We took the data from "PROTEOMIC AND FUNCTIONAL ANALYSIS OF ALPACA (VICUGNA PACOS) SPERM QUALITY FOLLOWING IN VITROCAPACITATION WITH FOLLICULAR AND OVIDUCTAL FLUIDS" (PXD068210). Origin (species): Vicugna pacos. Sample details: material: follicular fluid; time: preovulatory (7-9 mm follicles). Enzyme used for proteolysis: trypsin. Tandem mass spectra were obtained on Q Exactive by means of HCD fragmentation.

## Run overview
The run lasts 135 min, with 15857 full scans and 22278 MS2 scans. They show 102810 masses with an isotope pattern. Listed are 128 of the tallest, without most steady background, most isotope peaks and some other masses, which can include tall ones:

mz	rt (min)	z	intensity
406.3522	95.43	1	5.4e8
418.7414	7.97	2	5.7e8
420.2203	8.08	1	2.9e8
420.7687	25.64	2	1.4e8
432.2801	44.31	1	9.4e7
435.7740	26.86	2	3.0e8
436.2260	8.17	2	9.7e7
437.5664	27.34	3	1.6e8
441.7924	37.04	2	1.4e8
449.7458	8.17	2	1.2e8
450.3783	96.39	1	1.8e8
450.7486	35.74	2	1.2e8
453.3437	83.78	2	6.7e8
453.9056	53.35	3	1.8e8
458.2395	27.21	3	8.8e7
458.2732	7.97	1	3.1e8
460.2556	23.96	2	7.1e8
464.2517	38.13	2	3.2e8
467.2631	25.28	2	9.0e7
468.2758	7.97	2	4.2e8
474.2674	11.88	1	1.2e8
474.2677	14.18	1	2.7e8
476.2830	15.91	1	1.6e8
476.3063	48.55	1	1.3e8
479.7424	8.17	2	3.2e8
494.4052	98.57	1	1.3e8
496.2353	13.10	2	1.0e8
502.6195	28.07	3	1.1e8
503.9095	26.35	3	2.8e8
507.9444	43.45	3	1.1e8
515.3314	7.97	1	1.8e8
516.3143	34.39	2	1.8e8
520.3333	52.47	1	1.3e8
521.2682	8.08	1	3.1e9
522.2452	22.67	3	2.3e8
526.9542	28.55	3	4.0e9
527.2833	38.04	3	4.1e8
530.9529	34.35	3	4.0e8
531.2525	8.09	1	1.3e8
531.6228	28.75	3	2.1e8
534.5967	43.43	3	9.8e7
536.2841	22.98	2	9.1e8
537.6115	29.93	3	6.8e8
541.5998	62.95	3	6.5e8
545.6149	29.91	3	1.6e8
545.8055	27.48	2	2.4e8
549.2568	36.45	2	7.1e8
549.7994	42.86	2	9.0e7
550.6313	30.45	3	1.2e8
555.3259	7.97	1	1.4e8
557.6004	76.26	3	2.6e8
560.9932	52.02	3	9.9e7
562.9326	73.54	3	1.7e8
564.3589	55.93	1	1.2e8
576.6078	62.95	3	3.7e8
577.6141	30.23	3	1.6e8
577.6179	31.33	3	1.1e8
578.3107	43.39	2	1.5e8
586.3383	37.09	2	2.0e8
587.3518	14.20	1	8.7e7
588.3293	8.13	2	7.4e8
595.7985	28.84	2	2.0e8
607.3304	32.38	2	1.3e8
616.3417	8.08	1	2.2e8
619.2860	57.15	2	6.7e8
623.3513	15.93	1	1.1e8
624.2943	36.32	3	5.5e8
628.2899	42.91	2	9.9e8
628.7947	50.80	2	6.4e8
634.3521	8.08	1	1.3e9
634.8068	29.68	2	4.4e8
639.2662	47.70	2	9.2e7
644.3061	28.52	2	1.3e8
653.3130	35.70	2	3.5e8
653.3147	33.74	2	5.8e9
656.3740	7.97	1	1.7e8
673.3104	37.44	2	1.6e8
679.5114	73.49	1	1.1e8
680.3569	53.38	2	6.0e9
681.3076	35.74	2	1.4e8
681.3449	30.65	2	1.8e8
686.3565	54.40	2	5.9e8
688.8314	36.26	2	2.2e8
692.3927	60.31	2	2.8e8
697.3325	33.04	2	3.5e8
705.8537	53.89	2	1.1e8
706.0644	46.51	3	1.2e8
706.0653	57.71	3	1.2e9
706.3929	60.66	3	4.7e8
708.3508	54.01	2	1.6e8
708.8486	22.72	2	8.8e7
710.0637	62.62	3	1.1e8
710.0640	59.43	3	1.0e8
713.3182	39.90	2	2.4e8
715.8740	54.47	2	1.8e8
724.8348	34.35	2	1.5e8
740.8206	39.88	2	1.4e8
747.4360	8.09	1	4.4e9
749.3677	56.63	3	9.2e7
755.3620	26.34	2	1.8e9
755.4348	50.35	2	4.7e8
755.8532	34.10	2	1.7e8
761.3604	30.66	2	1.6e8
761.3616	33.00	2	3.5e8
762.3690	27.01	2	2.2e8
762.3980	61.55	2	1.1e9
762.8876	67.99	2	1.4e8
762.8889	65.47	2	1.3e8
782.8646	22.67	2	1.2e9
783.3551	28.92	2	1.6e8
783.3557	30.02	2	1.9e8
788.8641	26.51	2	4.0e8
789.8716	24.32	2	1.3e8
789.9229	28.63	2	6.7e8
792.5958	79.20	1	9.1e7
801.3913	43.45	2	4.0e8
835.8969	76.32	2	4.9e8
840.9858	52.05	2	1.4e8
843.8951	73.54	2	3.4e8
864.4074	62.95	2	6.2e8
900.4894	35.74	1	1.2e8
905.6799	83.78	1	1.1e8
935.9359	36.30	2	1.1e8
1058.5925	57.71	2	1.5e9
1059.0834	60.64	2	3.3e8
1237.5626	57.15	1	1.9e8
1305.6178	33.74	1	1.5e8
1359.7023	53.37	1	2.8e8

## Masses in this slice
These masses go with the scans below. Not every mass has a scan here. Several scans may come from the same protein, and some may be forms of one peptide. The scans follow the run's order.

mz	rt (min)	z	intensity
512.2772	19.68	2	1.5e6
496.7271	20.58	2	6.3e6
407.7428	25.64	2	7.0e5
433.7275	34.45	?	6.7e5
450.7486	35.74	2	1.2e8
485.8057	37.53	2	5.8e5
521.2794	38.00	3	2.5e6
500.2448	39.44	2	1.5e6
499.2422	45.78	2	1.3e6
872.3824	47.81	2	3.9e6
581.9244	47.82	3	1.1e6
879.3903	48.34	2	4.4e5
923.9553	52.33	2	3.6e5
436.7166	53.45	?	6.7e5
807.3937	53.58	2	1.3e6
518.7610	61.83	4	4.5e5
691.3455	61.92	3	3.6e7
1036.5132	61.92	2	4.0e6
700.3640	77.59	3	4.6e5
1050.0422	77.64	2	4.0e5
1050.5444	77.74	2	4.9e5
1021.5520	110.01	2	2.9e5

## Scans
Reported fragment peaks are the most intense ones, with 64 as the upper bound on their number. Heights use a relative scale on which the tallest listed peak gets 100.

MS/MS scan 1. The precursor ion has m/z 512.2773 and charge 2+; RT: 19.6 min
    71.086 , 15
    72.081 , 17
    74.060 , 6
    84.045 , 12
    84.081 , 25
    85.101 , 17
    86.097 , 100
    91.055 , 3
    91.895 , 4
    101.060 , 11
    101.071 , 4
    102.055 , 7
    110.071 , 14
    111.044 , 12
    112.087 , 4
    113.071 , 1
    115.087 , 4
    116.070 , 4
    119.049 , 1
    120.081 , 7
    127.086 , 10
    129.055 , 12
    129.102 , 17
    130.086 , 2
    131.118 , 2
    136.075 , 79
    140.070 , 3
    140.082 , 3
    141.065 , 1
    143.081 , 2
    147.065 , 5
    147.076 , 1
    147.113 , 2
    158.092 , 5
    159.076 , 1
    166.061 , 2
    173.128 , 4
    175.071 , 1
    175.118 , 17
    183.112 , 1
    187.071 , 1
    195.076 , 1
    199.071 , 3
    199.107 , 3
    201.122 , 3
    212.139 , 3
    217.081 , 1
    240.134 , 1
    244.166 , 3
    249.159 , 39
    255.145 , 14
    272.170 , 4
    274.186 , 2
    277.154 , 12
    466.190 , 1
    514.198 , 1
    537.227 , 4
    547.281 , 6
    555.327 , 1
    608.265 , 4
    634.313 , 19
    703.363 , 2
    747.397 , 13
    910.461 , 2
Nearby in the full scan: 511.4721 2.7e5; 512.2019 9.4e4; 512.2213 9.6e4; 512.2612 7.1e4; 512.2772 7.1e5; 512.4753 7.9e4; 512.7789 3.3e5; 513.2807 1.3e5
Best match: IYISSSTPR (confident)
Fragment ions: Imm-T at 74.06 | Imm-L/I at 86.10 | Imm-R-NH3 at 112.09 | Imm-Y at 136.08 | int SS-CO at 147.08 | y1-NH3 at 158.09 | int IS-CO at 173.13 | int SS at 175.07 | y1 at 175.12 | int IS-H2O at 183.11 | int TP at 199.11 | int IS at 201.12 | a2 at 249.16 | y2-NH3 at 255.15 | y2 at 272.17 | b2 at 277.15 | y5 at 547.28 | y6 at 634.31 | y7 at 747.40 | y8 at 910.46

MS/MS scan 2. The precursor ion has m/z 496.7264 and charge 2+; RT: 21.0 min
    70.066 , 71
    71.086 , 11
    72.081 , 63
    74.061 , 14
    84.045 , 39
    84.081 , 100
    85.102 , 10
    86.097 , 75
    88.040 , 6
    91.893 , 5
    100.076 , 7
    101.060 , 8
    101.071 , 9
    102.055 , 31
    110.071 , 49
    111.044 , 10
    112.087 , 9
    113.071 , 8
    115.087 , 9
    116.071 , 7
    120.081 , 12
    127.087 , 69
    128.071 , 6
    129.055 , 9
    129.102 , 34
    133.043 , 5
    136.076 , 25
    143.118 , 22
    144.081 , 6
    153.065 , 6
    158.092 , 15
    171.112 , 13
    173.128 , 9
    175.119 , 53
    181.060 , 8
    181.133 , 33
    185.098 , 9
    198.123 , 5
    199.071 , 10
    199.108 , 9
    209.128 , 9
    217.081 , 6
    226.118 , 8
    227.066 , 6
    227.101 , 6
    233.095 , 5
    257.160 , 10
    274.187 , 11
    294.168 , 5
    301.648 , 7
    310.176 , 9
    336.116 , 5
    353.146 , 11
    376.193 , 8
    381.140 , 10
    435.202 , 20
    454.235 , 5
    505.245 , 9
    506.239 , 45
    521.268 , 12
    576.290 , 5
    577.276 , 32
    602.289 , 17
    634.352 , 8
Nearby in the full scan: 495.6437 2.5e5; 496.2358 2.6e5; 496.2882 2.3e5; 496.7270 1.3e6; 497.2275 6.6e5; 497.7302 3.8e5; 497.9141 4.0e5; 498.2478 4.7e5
Best match: unidentified

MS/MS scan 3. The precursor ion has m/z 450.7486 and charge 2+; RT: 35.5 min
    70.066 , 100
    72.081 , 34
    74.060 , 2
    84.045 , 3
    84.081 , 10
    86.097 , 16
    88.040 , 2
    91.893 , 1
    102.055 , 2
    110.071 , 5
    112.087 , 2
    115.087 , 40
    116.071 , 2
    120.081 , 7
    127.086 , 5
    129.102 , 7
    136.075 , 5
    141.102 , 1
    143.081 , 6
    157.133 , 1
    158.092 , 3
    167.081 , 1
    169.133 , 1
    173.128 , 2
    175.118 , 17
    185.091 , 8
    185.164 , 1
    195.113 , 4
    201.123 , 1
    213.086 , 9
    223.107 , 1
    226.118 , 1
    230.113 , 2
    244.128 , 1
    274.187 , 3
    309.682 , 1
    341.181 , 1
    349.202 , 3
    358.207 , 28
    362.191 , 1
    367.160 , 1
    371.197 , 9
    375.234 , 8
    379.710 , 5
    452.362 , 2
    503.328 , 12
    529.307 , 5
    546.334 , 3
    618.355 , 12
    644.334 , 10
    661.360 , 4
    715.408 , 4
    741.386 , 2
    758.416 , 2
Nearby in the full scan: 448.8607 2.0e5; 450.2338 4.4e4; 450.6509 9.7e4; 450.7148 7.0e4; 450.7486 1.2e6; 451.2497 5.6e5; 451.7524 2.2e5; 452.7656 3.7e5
Best match: no reliable match

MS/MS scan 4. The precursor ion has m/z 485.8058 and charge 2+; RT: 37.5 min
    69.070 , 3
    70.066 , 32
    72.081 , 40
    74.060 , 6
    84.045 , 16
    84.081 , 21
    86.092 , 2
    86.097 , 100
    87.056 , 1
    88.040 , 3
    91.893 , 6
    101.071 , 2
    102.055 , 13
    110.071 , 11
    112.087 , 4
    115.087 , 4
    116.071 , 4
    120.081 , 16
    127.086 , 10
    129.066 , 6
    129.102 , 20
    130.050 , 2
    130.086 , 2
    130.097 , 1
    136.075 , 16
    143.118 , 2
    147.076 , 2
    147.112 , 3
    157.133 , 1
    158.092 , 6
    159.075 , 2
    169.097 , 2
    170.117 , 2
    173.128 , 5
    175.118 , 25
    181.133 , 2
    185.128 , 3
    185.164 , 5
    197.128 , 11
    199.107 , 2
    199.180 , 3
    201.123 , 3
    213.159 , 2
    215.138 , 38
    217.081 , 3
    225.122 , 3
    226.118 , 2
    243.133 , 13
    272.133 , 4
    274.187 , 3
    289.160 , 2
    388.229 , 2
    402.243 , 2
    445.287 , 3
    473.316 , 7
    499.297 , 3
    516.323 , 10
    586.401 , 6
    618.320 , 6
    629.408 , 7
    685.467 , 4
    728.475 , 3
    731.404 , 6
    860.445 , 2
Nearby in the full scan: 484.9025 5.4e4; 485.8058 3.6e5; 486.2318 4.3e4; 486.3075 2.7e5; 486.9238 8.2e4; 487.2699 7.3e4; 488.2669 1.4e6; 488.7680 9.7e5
Best match: EIVLAK[Carbamyl]VR (fairly confident)
Fragment ions: Imm-V at 72.08 | Imm-E-H2O at 84.05 | Imm-L/I at 86.10 | a1 at 102.06 | Imm-R-NH3 at 112.09 | int LA-CO at 157.13 | y1-NH3 at 158.09 | y1 at 175.12 | int LA at 185.13 | int IV-CO at 185.16 | int IV at 213.16 | a2 at 215.14 | b2-H2O at 225.12 | b2 at 243.13 | y2 at 274.19 | y3 at 445.29 | y4-NH3 at 499.30 | y4 at 516.32 | y5 at 629.41 | y6 at 728.48

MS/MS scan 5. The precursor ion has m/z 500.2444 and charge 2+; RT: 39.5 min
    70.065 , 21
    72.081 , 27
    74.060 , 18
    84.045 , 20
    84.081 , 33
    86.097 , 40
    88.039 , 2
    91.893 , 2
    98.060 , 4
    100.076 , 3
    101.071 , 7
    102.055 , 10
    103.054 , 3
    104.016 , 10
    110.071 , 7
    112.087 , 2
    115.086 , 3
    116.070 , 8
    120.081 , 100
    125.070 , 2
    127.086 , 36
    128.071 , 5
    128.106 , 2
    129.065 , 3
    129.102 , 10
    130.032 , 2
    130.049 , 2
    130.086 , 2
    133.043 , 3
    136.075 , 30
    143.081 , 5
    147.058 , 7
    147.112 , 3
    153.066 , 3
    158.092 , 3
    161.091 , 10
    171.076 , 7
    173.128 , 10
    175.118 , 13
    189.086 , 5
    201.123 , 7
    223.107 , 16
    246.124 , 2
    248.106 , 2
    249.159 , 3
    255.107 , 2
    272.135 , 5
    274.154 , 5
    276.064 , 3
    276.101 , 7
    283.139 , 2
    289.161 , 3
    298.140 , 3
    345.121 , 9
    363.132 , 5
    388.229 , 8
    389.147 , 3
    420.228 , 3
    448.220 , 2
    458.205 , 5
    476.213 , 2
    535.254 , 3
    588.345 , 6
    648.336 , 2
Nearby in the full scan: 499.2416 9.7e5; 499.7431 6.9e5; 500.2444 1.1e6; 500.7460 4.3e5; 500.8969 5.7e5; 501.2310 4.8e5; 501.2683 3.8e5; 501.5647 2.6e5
Best match: TSYLDC[Carbamidomethyl]IK (confident)
Fragment ions: a1 at 74.06 | Imm-K-NH3 at 84.08 | Imm-L/I at 86.10 | Imm-D at 88.04 | y1-H2O at 129.10 | y1-NH3 at 130.09 | Imm-C(cam) at 133.04 | Imm-Y at 136.08 | y1 at 147.11 | a2 at 161.09 | b2-H2O at 171.08 | b2 at 189.09 | int LDC[Carbamidomethyl] at 389.15 | y3 at 420.23 | y4 at 535.25 | y5 at 648.34

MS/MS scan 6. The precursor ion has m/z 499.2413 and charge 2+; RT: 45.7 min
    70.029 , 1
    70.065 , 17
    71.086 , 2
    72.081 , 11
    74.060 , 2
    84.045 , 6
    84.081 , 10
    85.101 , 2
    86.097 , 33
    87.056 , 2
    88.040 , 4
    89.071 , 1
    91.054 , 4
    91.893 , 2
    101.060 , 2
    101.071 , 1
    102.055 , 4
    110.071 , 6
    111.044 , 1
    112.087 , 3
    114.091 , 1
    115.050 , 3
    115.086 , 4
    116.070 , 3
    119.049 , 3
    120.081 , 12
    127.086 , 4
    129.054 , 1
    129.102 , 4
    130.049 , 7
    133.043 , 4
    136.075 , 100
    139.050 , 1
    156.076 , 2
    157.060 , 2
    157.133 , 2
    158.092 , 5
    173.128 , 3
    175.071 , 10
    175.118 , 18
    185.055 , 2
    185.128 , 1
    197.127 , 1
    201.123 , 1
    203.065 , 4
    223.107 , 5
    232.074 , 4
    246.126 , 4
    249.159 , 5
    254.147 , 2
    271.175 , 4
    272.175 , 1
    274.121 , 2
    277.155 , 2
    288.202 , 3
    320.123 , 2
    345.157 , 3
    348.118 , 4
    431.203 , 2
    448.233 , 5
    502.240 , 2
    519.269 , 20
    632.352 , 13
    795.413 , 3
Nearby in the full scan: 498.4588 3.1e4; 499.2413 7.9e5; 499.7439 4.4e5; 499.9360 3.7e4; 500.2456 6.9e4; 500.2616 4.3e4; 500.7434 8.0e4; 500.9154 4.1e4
Best match: DSYLAC[Carbamidomethyl]LR (confident)
Fragment ions: Imm-L/I at 86.10 | a1 at 88.04 | Imm-R-NH3 at 112.09 | Imm-C(cam) at 133.04 | Imm-Y at 136.08 | int LA-CO at 157.13 | y1-NH3 at 158.09 | a2 at 175.07 | y1 at 175.12 | b2-H2O at 185.06 | int LA at 185.13 | b2 at 203.07 | int AC[Carbamidomethyl] at 232.07 | int C[Carbamidomethyl]L-CO at 246.13 | int YL-CO at 249.16 | y2-NH3 at 271.18 | int C[Carbamidomethyl]L at 274.12 | int YL at 277.16 | y2 at 288.20 | int LAC[Carbamidomethyl] at 345.16 | b3-H2O at 348.12 | y3-NH3 at 431.20 | y3 at 448.23 | y4-NH3 at 502.24 | y4 at 519.27 | y5 at 632.35 | y6 at 795.41

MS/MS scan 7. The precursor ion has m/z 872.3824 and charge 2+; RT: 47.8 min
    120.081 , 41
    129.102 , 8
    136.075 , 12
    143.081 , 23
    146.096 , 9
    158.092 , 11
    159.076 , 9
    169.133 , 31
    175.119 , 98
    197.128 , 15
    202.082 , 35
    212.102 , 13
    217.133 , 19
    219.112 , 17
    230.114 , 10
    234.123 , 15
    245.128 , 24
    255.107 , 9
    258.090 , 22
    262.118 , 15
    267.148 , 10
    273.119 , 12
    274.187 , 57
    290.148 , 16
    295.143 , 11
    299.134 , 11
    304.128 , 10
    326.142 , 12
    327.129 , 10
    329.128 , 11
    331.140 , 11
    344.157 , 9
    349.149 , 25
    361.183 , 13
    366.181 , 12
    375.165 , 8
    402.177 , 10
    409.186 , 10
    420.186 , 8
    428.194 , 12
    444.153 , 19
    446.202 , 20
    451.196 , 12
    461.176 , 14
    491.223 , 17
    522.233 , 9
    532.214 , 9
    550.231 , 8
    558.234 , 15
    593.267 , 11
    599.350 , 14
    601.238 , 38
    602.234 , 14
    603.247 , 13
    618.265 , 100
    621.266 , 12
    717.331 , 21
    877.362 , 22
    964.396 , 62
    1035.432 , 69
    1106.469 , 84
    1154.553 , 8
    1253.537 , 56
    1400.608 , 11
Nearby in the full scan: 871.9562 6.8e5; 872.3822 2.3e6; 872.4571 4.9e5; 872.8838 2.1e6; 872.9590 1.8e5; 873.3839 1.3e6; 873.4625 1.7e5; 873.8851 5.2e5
Best match: AASNFFAASC[Carbamidomethyl]VPC[Carbamidomethyl]ADR (confident)
Fragment ions: Imm-F at 120.08 | b2 at 143.08 | y1-NH3 at 158.09 | int AS at 159.08 | int VP-CO at 169.13 | y1 at 175.12 | int VP at 197.13 | int SN at 202.08 | b3-H2O at 212.10 | int FA at 219.11 | b3 at 230.11 | int NF-CO at 234.12 | int PC[Carbamidomethyl] at 258.09 | int NF at 262.12 | int FF-CO at 267.15 | y2-NH3 at 273.12 | y2 at 290.15 | int FF at 295.14 | b4-H2O at 326.14 | b4-NH3 at 327.13 | int PC[Carbamidomethyl]A at 329.13 | int SNF-H2O at 331.14 | b4 at 344.16 | int SNF at 349.15 | y3 at 361.18 | int FFA at 366.18 | int NFF at 409.19 | int ASNF at 420.19 | int VPC[Carbamidomethyl]A at 428.19 | int PC[Carbamidomethyl]AD at 444.15 | b5 at 491.22 | y5-NH3 at 601.24 | y5 at 618.27 | b6-NH3 at 621.27 | y6 at 717.33 | y7 at 877.36 | y8 at 964.40 | y9 at 1035.43 | y10 at 1106.47 | y11 at 1253.54 | y12 at 1400.61

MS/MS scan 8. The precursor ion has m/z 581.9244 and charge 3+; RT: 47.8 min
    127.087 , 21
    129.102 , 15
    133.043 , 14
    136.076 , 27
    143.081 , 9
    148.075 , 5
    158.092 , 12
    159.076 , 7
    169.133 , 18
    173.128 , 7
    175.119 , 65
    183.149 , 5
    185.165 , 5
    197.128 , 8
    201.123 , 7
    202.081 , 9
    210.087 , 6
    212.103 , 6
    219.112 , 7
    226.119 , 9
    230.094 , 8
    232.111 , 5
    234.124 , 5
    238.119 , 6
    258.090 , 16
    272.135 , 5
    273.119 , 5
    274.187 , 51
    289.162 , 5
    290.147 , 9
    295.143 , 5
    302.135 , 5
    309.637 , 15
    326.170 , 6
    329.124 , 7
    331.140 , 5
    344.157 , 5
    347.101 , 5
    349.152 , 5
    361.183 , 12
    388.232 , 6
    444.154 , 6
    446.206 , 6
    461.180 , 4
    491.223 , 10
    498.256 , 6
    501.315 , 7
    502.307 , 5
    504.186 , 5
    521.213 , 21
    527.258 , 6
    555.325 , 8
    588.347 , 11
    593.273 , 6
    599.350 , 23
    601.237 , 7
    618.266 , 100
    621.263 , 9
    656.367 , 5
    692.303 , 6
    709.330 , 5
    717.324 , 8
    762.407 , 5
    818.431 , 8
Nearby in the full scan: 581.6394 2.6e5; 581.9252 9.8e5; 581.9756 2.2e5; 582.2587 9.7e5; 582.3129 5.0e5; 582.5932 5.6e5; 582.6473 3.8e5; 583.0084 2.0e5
The same neutral mass as scan 7, in a different charge state and at about the same time. Recurring here: that scan's b2, b4, b5, y1, y2, y3 and y5.
Best match: AASNFFAASC[Carbamidomethyl]VPC[Carbamidomethyl]ADR (confident)
Fragment ions: Imm-C(cam) at 133.04 | b2 at 143.08 | y1-NH3 at 158.09 | int AS at 159.08 | int VP-CO at 169.13 | y1 at 175.12 | int VP at 197.13 | int SN at 202.08 | b3-H2O at 212.10 | int FA at 219.11 | int PC[Carbamidomethyl]-CO at 230.09 | int PC[Carbamidomethyl] at 258.09 | y2-H2O at 272.14 | y2-NH3 at 273.12 | y2 at 290.15 | int FF at 295.14 | y5++ at 309.64 | int SNF-H2O at 331.14 | b4 at 344.16 | int C[Carbamidomethyl]AD at 347.10 | int SNF at 349.15 | y3 at 361.18 | int PC[Carbamidomethyl]AD at 444.15 | b5 at 491.22 | y4-NH3 at 504.19 | y4 at 521.21 | y5-NH3 at 601.24 | y5 at 618.27 | b6-NH3 at 621.26 | b7-NH3 at 692.30 | b7 at 709.33

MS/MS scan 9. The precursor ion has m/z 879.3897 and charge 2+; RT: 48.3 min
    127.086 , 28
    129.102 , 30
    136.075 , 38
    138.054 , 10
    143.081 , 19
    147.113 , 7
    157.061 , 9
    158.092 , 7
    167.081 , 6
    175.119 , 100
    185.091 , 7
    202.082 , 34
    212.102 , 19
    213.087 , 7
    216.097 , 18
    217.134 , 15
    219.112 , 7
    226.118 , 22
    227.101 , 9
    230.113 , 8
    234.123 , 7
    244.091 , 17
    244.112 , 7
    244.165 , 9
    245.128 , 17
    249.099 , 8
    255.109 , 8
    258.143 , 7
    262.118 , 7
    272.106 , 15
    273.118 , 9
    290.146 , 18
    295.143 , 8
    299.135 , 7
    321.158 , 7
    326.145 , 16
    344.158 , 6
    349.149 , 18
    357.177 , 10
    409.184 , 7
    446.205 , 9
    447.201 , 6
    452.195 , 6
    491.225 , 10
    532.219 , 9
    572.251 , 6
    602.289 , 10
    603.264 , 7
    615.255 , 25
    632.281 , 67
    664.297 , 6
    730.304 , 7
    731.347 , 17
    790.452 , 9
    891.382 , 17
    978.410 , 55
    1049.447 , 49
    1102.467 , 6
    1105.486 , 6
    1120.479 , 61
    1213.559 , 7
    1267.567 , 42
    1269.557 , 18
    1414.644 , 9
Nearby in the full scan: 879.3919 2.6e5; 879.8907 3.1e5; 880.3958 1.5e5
Compared with scan 8, this peptide measures about 14.01 Da heavier. Shared peaks include scan 8's b2, b4, b5, y1 and y2. Moved by the same mass: that scan's y5 to 632.28.
Best match: AASNFFAASC[Carbamidomethyl]VPC[Propionamide]ADR (leaning)
Fragment ions: b2 at 143.08 | y1-NH3 at 158.09 | y1 at 175.12 | int SN at 202.08 | b3-H2O at 212.10 | int FA at 219.11 | b3 at 230.11 | int NF-CO at 234.12 | int PC[Propionamide]-CO at 244.11 | int NF at 262.12 | int PC[Propionamide] at 272.11 | y2-NH3 at 273.12 | y2 at 290.15 | int FF at 295.14 | b4-H2O at 326.15 | b4 at 344.16 | int SNF at 349.15 | int NFF at 409.18 | b5 at 491.23 | y5-NH3 at 615.26 | y5 at 632.28 | y6 at 731.35 | y7 at 891.38 | y8 at 978.41 | y9 at 1049.45 | y10-H2O at 1102.47 | y10 at 1120.48 | y11 at 1267.57

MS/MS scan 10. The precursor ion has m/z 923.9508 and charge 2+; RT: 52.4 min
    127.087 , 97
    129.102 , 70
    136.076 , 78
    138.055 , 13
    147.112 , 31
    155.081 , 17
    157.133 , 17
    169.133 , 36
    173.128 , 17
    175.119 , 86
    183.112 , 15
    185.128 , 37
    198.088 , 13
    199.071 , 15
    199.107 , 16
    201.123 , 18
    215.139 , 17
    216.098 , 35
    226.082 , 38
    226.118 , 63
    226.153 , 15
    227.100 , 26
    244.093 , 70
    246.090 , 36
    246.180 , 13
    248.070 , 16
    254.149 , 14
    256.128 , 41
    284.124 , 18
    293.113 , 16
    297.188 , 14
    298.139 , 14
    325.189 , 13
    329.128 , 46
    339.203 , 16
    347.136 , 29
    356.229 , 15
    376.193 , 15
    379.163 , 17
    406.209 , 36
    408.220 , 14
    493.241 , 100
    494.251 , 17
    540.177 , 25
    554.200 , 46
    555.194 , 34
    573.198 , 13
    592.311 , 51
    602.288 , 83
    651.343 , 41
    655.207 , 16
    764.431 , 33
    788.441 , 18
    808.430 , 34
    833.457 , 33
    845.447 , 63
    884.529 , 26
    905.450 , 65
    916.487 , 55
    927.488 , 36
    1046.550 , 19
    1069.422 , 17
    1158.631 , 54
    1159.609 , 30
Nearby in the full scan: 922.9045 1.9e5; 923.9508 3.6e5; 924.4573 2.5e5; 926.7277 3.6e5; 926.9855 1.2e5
Best match: ENMNTVLEAGPVVSC[Carbamidomethyl]VK (fairly confident)
Fragment ions: y1-H2O at 129.10 | y1 at 147.11 | a2 at 216.10 | b2-H2O at 226.08 | int AGP at 226.12 | b2 at 244.09 | y2 at 246.18 | int GPV at 254.15 | int AGPV at 325.19 | a3 at 347.14 | y3 at 406.21 | y4 at 493.24 | b5-NH3 at 573.20 | y5 at 592.31 | y7 at 788.44 | y8 at 845.45 | y9 at 916.49 | y11 at 1158.63

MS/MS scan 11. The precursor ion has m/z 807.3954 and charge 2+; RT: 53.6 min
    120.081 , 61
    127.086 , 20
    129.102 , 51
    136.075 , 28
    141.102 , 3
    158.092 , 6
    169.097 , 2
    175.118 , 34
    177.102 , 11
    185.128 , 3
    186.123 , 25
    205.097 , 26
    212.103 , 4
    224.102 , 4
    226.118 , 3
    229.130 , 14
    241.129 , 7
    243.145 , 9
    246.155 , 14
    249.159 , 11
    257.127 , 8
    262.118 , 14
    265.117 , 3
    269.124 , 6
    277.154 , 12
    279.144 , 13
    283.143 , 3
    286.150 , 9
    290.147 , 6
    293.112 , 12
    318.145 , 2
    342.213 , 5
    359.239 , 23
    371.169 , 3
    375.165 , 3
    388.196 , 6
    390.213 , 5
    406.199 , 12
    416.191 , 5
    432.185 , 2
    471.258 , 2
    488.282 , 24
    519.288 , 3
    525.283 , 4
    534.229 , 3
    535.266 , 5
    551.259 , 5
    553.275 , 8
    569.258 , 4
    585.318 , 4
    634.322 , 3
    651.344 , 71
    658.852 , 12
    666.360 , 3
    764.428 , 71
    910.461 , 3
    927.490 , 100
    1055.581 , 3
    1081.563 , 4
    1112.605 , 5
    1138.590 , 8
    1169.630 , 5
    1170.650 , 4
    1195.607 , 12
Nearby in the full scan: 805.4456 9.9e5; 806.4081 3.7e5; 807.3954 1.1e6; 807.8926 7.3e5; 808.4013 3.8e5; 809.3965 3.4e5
Best match: no peptide assigned

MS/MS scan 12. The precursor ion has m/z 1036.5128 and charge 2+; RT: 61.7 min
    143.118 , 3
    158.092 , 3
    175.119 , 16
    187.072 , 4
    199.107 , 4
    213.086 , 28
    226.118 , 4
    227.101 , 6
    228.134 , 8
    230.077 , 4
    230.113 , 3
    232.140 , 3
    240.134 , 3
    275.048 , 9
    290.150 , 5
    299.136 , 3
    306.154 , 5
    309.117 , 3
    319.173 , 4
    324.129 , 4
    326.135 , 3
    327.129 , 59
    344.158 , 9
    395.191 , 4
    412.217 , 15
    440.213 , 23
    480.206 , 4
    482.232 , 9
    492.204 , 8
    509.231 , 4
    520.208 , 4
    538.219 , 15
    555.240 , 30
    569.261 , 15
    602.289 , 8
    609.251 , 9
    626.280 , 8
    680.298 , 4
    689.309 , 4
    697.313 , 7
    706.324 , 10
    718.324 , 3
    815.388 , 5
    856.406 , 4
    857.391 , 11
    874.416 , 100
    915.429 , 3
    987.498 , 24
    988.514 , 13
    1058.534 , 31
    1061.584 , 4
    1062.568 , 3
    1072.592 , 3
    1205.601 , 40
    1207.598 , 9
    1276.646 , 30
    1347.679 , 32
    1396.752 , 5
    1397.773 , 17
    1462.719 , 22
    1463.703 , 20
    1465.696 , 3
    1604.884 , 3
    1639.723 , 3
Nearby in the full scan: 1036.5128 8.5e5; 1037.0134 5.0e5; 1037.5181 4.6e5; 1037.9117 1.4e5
Best match: GIPDNLDAAFALPAHSYSGR (confident)
Fragment ions: a2 at 143.12 | y1-NH3 at 158.09 | y1 at 175.12 | int DA at 187.07 | int PD at 213.09 | int NL at 228.13 | int DN at 230.08 | y2 at 232.14 | int AAF at 290.15 | int PAH at 306.15 | y3 at 319.17 | int PDN at 327.13 | int IPDN at 440.21 | b5-NH3 at 480.21 | y4 at 482.23 | int PDNLD at 555.24 | y5 at 569.26 | int PDNLDA at 626.28 | y6-NH3 at 689.31 | y6 at 706.32 | y8-H2O at 856.41 | y8-NH3 at 857.39 | y8 at 874.42 | y9 at 987.50 | y10 at 1058.53 | y11 at 1205.60 | y12 at 1276.65 | y13 at 1347.68 | y14 at 1462.72

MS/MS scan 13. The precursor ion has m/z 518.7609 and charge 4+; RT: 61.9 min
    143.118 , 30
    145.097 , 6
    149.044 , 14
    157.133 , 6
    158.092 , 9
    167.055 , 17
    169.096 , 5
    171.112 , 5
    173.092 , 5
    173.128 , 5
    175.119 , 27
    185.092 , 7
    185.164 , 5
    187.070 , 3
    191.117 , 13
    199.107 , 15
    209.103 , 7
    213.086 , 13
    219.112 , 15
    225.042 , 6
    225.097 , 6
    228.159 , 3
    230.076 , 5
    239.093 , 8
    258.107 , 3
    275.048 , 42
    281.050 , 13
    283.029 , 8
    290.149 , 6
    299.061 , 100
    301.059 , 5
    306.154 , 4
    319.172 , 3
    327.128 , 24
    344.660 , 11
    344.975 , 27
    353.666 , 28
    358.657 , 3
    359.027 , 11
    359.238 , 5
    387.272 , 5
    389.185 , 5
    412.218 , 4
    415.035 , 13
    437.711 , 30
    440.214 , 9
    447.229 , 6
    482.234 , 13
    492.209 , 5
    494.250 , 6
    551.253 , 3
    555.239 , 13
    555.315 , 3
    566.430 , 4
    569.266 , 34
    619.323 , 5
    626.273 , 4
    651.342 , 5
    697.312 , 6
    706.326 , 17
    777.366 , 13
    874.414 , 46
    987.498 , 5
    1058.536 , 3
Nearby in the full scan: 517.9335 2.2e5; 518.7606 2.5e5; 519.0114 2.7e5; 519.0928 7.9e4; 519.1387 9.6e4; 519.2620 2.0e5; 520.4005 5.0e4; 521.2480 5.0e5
Same neutral mass as scan 12, in a different charge state and at about the same time. The peaks in common include that scan's y1, y3, y4, y5, y6, y8, y9 and y10.
Best match: GIPDNLDAAFALPAHSYSGR (confident)
Fragment ions: a2 at 143.12 | y1-NH3 at 158.09 | b2 at 171.11 | y1 at 175.12 | int DAA at 258.11 | int AAF at 290.15 | int PAH at 306.15 | y3 at 319.17 | int PDN at 327.13 | y6-H2O++ at 344.66 | y6++ at 353.67 | y7++ at 389.19 | y8++ at 437.71 | int IPDN at 440.21 | y4 at 482.23 | y9++ at 494.25 | y5-H2O at 551.25 | int PDNLD at 555.24 | y5 at 569.27 | int PDNLDA at 626.27 | y6 at 706.33 | y7 at 777.37 | y8 at 874.41 | y9 at 987.50 | y10 at 1058.54

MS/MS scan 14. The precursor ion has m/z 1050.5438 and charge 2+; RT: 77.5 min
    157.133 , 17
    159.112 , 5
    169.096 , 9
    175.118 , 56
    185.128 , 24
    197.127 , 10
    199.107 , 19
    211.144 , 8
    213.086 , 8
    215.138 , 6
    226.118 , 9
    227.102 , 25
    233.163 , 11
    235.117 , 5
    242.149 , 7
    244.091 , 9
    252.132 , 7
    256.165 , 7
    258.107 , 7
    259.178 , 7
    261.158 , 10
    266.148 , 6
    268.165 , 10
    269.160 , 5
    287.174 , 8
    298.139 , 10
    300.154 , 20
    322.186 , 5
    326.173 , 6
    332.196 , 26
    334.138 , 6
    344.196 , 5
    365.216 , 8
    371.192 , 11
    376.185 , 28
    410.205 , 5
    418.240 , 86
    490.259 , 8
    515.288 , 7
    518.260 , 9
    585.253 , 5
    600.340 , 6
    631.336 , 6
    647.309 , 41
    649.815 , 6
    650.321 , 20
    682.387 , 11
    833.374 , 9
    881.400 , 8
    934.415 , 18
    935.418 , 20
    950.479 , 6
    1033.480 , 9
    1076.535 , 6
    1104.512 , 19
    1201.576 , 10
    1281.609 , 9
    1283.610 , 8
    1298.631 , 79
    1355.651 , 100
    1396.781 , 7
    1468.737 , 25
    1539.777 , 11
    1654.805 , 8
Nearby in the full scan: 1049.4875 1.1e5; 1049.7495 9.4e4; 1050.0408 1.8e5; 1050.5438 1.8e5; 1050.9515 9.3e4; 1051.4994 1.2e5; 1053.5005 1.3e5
Best match: ALFLDALGPPAVTGEGGDSGVR via the M+1 peak (confident)
Fragment ions: a2 at 157.13 | int PA at 169.10 | y1 at 175.12 | b2 at 185.13 | int LF-CO at 233.16 | int ALG at 242.15 | int GEG at 244.09 | int GPP at 252.13 | int LF at 261.16 | int PPA at 266.15 | int LGP at 268.17 | int LDA at 300.15 | b3 at 332.20 | int LGPP at 365.22 | int FLD at 376.19 | y4 at 418.24 | b6 at 631.34 | y7 at 647.31 | y14++ at 649.82 | y14++ iso1 at 650.32 | y9 at 833.37 | y10 at 934.42 | y10 iso1 at 935.42 | y11 at 1033.48 | y13 at 1201.58 | y14-NH3 at 1281.61 | y14 at 1298.63 | y15 at 1355.65 | y16 at 1468.74 | y17 at 1539.78 | y18 at 1654.81

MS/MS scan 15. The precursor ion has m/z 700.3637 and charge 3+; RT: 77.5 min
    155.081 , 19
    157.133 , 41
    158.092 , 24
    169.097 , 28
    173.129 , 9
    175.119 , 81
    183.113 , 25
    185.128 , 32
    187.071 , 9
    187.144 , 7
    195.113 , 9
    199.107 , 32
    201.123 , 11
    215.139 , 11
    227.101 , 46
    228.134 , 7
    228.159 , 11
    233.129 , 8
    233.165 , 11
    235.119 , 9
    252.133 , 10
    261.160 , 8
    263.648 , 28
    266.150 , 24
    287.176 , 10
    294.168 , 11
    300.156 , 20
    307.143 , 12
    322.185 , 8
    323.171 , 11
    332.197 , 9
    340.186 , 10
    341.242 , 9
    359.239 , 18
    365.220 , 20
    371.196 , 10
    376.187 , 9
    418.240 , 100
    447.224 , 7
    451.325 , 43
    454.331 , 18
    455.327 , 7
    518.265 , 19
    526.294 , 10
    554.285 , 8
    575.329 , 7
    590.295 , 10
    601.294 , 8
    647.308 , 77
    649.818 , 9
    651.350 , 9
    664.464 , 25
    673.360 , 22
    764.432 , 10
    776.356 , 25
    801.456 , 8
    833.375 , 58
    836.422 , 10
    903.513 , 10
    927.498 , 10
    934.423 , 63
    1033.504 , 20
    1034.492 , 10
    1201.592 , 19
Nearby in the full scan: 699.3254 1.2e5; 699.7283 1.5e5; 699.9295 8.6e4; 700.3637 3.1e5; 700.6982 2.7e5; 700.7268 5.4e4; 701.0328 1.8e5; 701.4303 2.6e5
Best match: ALFLDALGPPAVTGEGGDSGVR (confident)
Fragment ions: int GP at 155.08 | a2 at 157.13 | y1-NH3 at 158.09 | int PA at 169.10 | int VT-CO at 173.13 | y1 at 175.12 | int VT-H2O at 183.11 | b2 at 185.13 | int DA at 187.07 | int PP at 195.11 | int VT at 201.12 | int LF-CO at 233.17 | int GPP at 252.13 | int LF at 261.16 | int PPA at 266.15 | int LDA at 300.16 | int GPPA at 323.17 | b3 at 332.20 | int LGPP at 365.22 | int FLD at 376.19 | y4 at 418.24 | int FLDA at 447.22 | y6 at 590.30 | y13++ at 601.29 | y7 at 647.31 | y14++ at 649.82 | y8 at 776.36 | b8 at 801.46 | y9 at 833.38 | y10 at 934.42 | y11 at 1033.50 | y13 at 1201.59

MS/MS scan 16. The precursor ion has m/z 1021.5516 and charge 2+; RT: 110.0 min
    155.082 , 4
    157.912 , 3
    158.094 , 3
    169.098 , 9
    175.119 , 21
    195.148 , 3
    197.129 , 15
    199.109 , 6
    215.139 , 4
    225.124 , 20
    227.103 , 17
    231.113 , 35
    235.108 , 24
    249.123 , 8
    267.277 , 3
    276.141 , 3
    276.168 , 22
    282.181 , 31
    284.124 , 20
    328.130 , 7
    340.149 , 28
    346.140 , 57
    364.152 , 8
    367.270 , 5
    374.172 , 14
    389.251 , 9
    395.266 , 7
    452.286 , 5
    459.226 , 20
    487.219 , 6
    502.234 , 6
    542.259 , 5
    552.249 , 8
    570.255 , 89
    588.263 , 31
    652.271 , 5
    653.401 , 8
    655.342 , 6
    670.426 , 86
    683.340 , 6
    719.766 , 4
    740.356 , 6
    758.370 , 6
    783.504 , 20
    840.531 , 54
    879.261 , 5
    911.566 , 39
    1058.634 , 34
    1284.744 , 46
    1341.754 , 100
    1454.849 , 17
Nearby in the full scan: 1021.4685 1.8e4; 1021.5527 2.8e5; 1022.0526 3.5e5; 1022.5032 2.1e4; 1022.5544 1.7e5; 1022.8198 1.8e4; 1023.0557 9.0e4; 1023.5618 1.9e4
Best match: [Gln->pyro-Glu]-QLDFTLGPEFAGLPALITR (confident)
Fragment ions: int GP at 155.08 | y1-NH3 at 158.09 | int PA at 169.10 | y1 at 175.12 | a2 at 197.13 | int PE-CO at 199.11 | int TL at 215.14 | b2 at 225.12 | int PE at 227.10 | int FT-H2O at 231.11 | int FT at 249.12 | y2 at 276.17 | int LPA at 282.18 | int GPE at 284.12 | b3 at 340.15 | int DFT-H2O at 346.14 | int DFT at 364.15 | int PEF at 374.17 | y3 at 389.25 | int LPAL at 395.27 | a4 at 459.23 | b4 at 487.22 | b5-H2O at 570.26 | b5 at 588.26 | y6-NH3 at 653.40 | y6 at 670.43 | b6-H2O at 683.34 | b7-H2O at 740.36 | b7 at 758.37 | y7 at 783.50 | y8 at 840.53 | y9 at 911.57 | y10 at 1058.63 | y12 at 1284.74 | y13 at 1341.75 | y14 at 1454.85

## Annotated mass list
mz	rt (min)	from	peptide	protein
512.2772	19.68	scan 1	IYISSSTPR	VTN
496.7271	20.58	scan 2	unknown	-
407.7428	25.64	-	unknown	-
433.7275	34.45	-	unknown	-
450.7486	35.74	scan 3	unknown	-
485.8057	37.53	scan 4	EIVLAK[Carbamyl]VR	INHA
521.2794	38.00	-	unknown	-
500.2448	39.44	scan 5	TSYLDC[Carbamidomethyl]IK	Serotransferrin (A0ABM5CQ71)
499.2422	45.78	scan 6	DSYLAC[Carbamidomethyl]LR	a variant or close relative of Serotransferrin (A0ABM5CQ71)
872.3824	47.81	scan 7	AASNFFAASC[Carbamidomethyl]VPC[Carbamidomethyl]ADR	Serotransferrin (A0ABM5CQ71)
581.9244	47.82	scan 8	AASNFFAASC[Carbamidomethyl]VPC[Carbamidomethyl]ADR	Serotransferrin (A0ABM5CQ71)
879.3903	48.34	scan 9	AASNFFAASC[Carbamidomethyl]VPC[Propionamide]ADR (uncertain)	Serotransferrin (A0ABM5CQ71), if the peptide is right
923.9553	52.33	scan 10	ENMNTVLEAGPVVSC[Carbamidomethyl]VK	Serotransferrin (A0ABM5CQ71)
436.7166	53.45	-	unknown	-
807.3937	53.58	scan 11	unknown	-
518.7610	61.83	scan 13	GIPDNLDAAFALPAHSYSGR	VTN
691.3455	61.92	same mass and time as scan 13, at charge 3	GIPDNLDAAFALPAHSYSGR	VTN
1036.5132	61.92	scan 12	GIPDNLDAAFALPAHSYSGR	VTN
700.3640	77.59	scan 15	ALFLDALGPPAVTGEGGDSGVR	INHA
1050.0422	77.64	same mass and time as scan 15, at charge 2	ALFLDALGPPAVTGEGGDSGVR	INHA
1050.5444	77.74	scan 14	ALFLDALGPPAVTGEGGDSGVR via the M+1 peak	INHA
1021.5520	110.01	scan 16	[Gln->pyro-Glu]-QLDFTLGPEFAGLPALITR	MGAM

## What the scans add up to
- Scans 1, 12 and 13: 2 peptides of Vitronectin (VTN, A0A6J0AW18). These scans cover residues 271-290 and 376-384 of its 501 residues.
- Scans 4, 14 and 15: 2 peptides of Inhibin alpha chain (INHA, A0A6I9ICS2). These scans cover residues 26-55 of its 364 residues.
- Scans 5, 6, 7, 8 and 10: 4 peptides of Serotransferrin (LOC102544452, A0ABM5CQ71) or of its close relatives. Scan 9 may belong here too.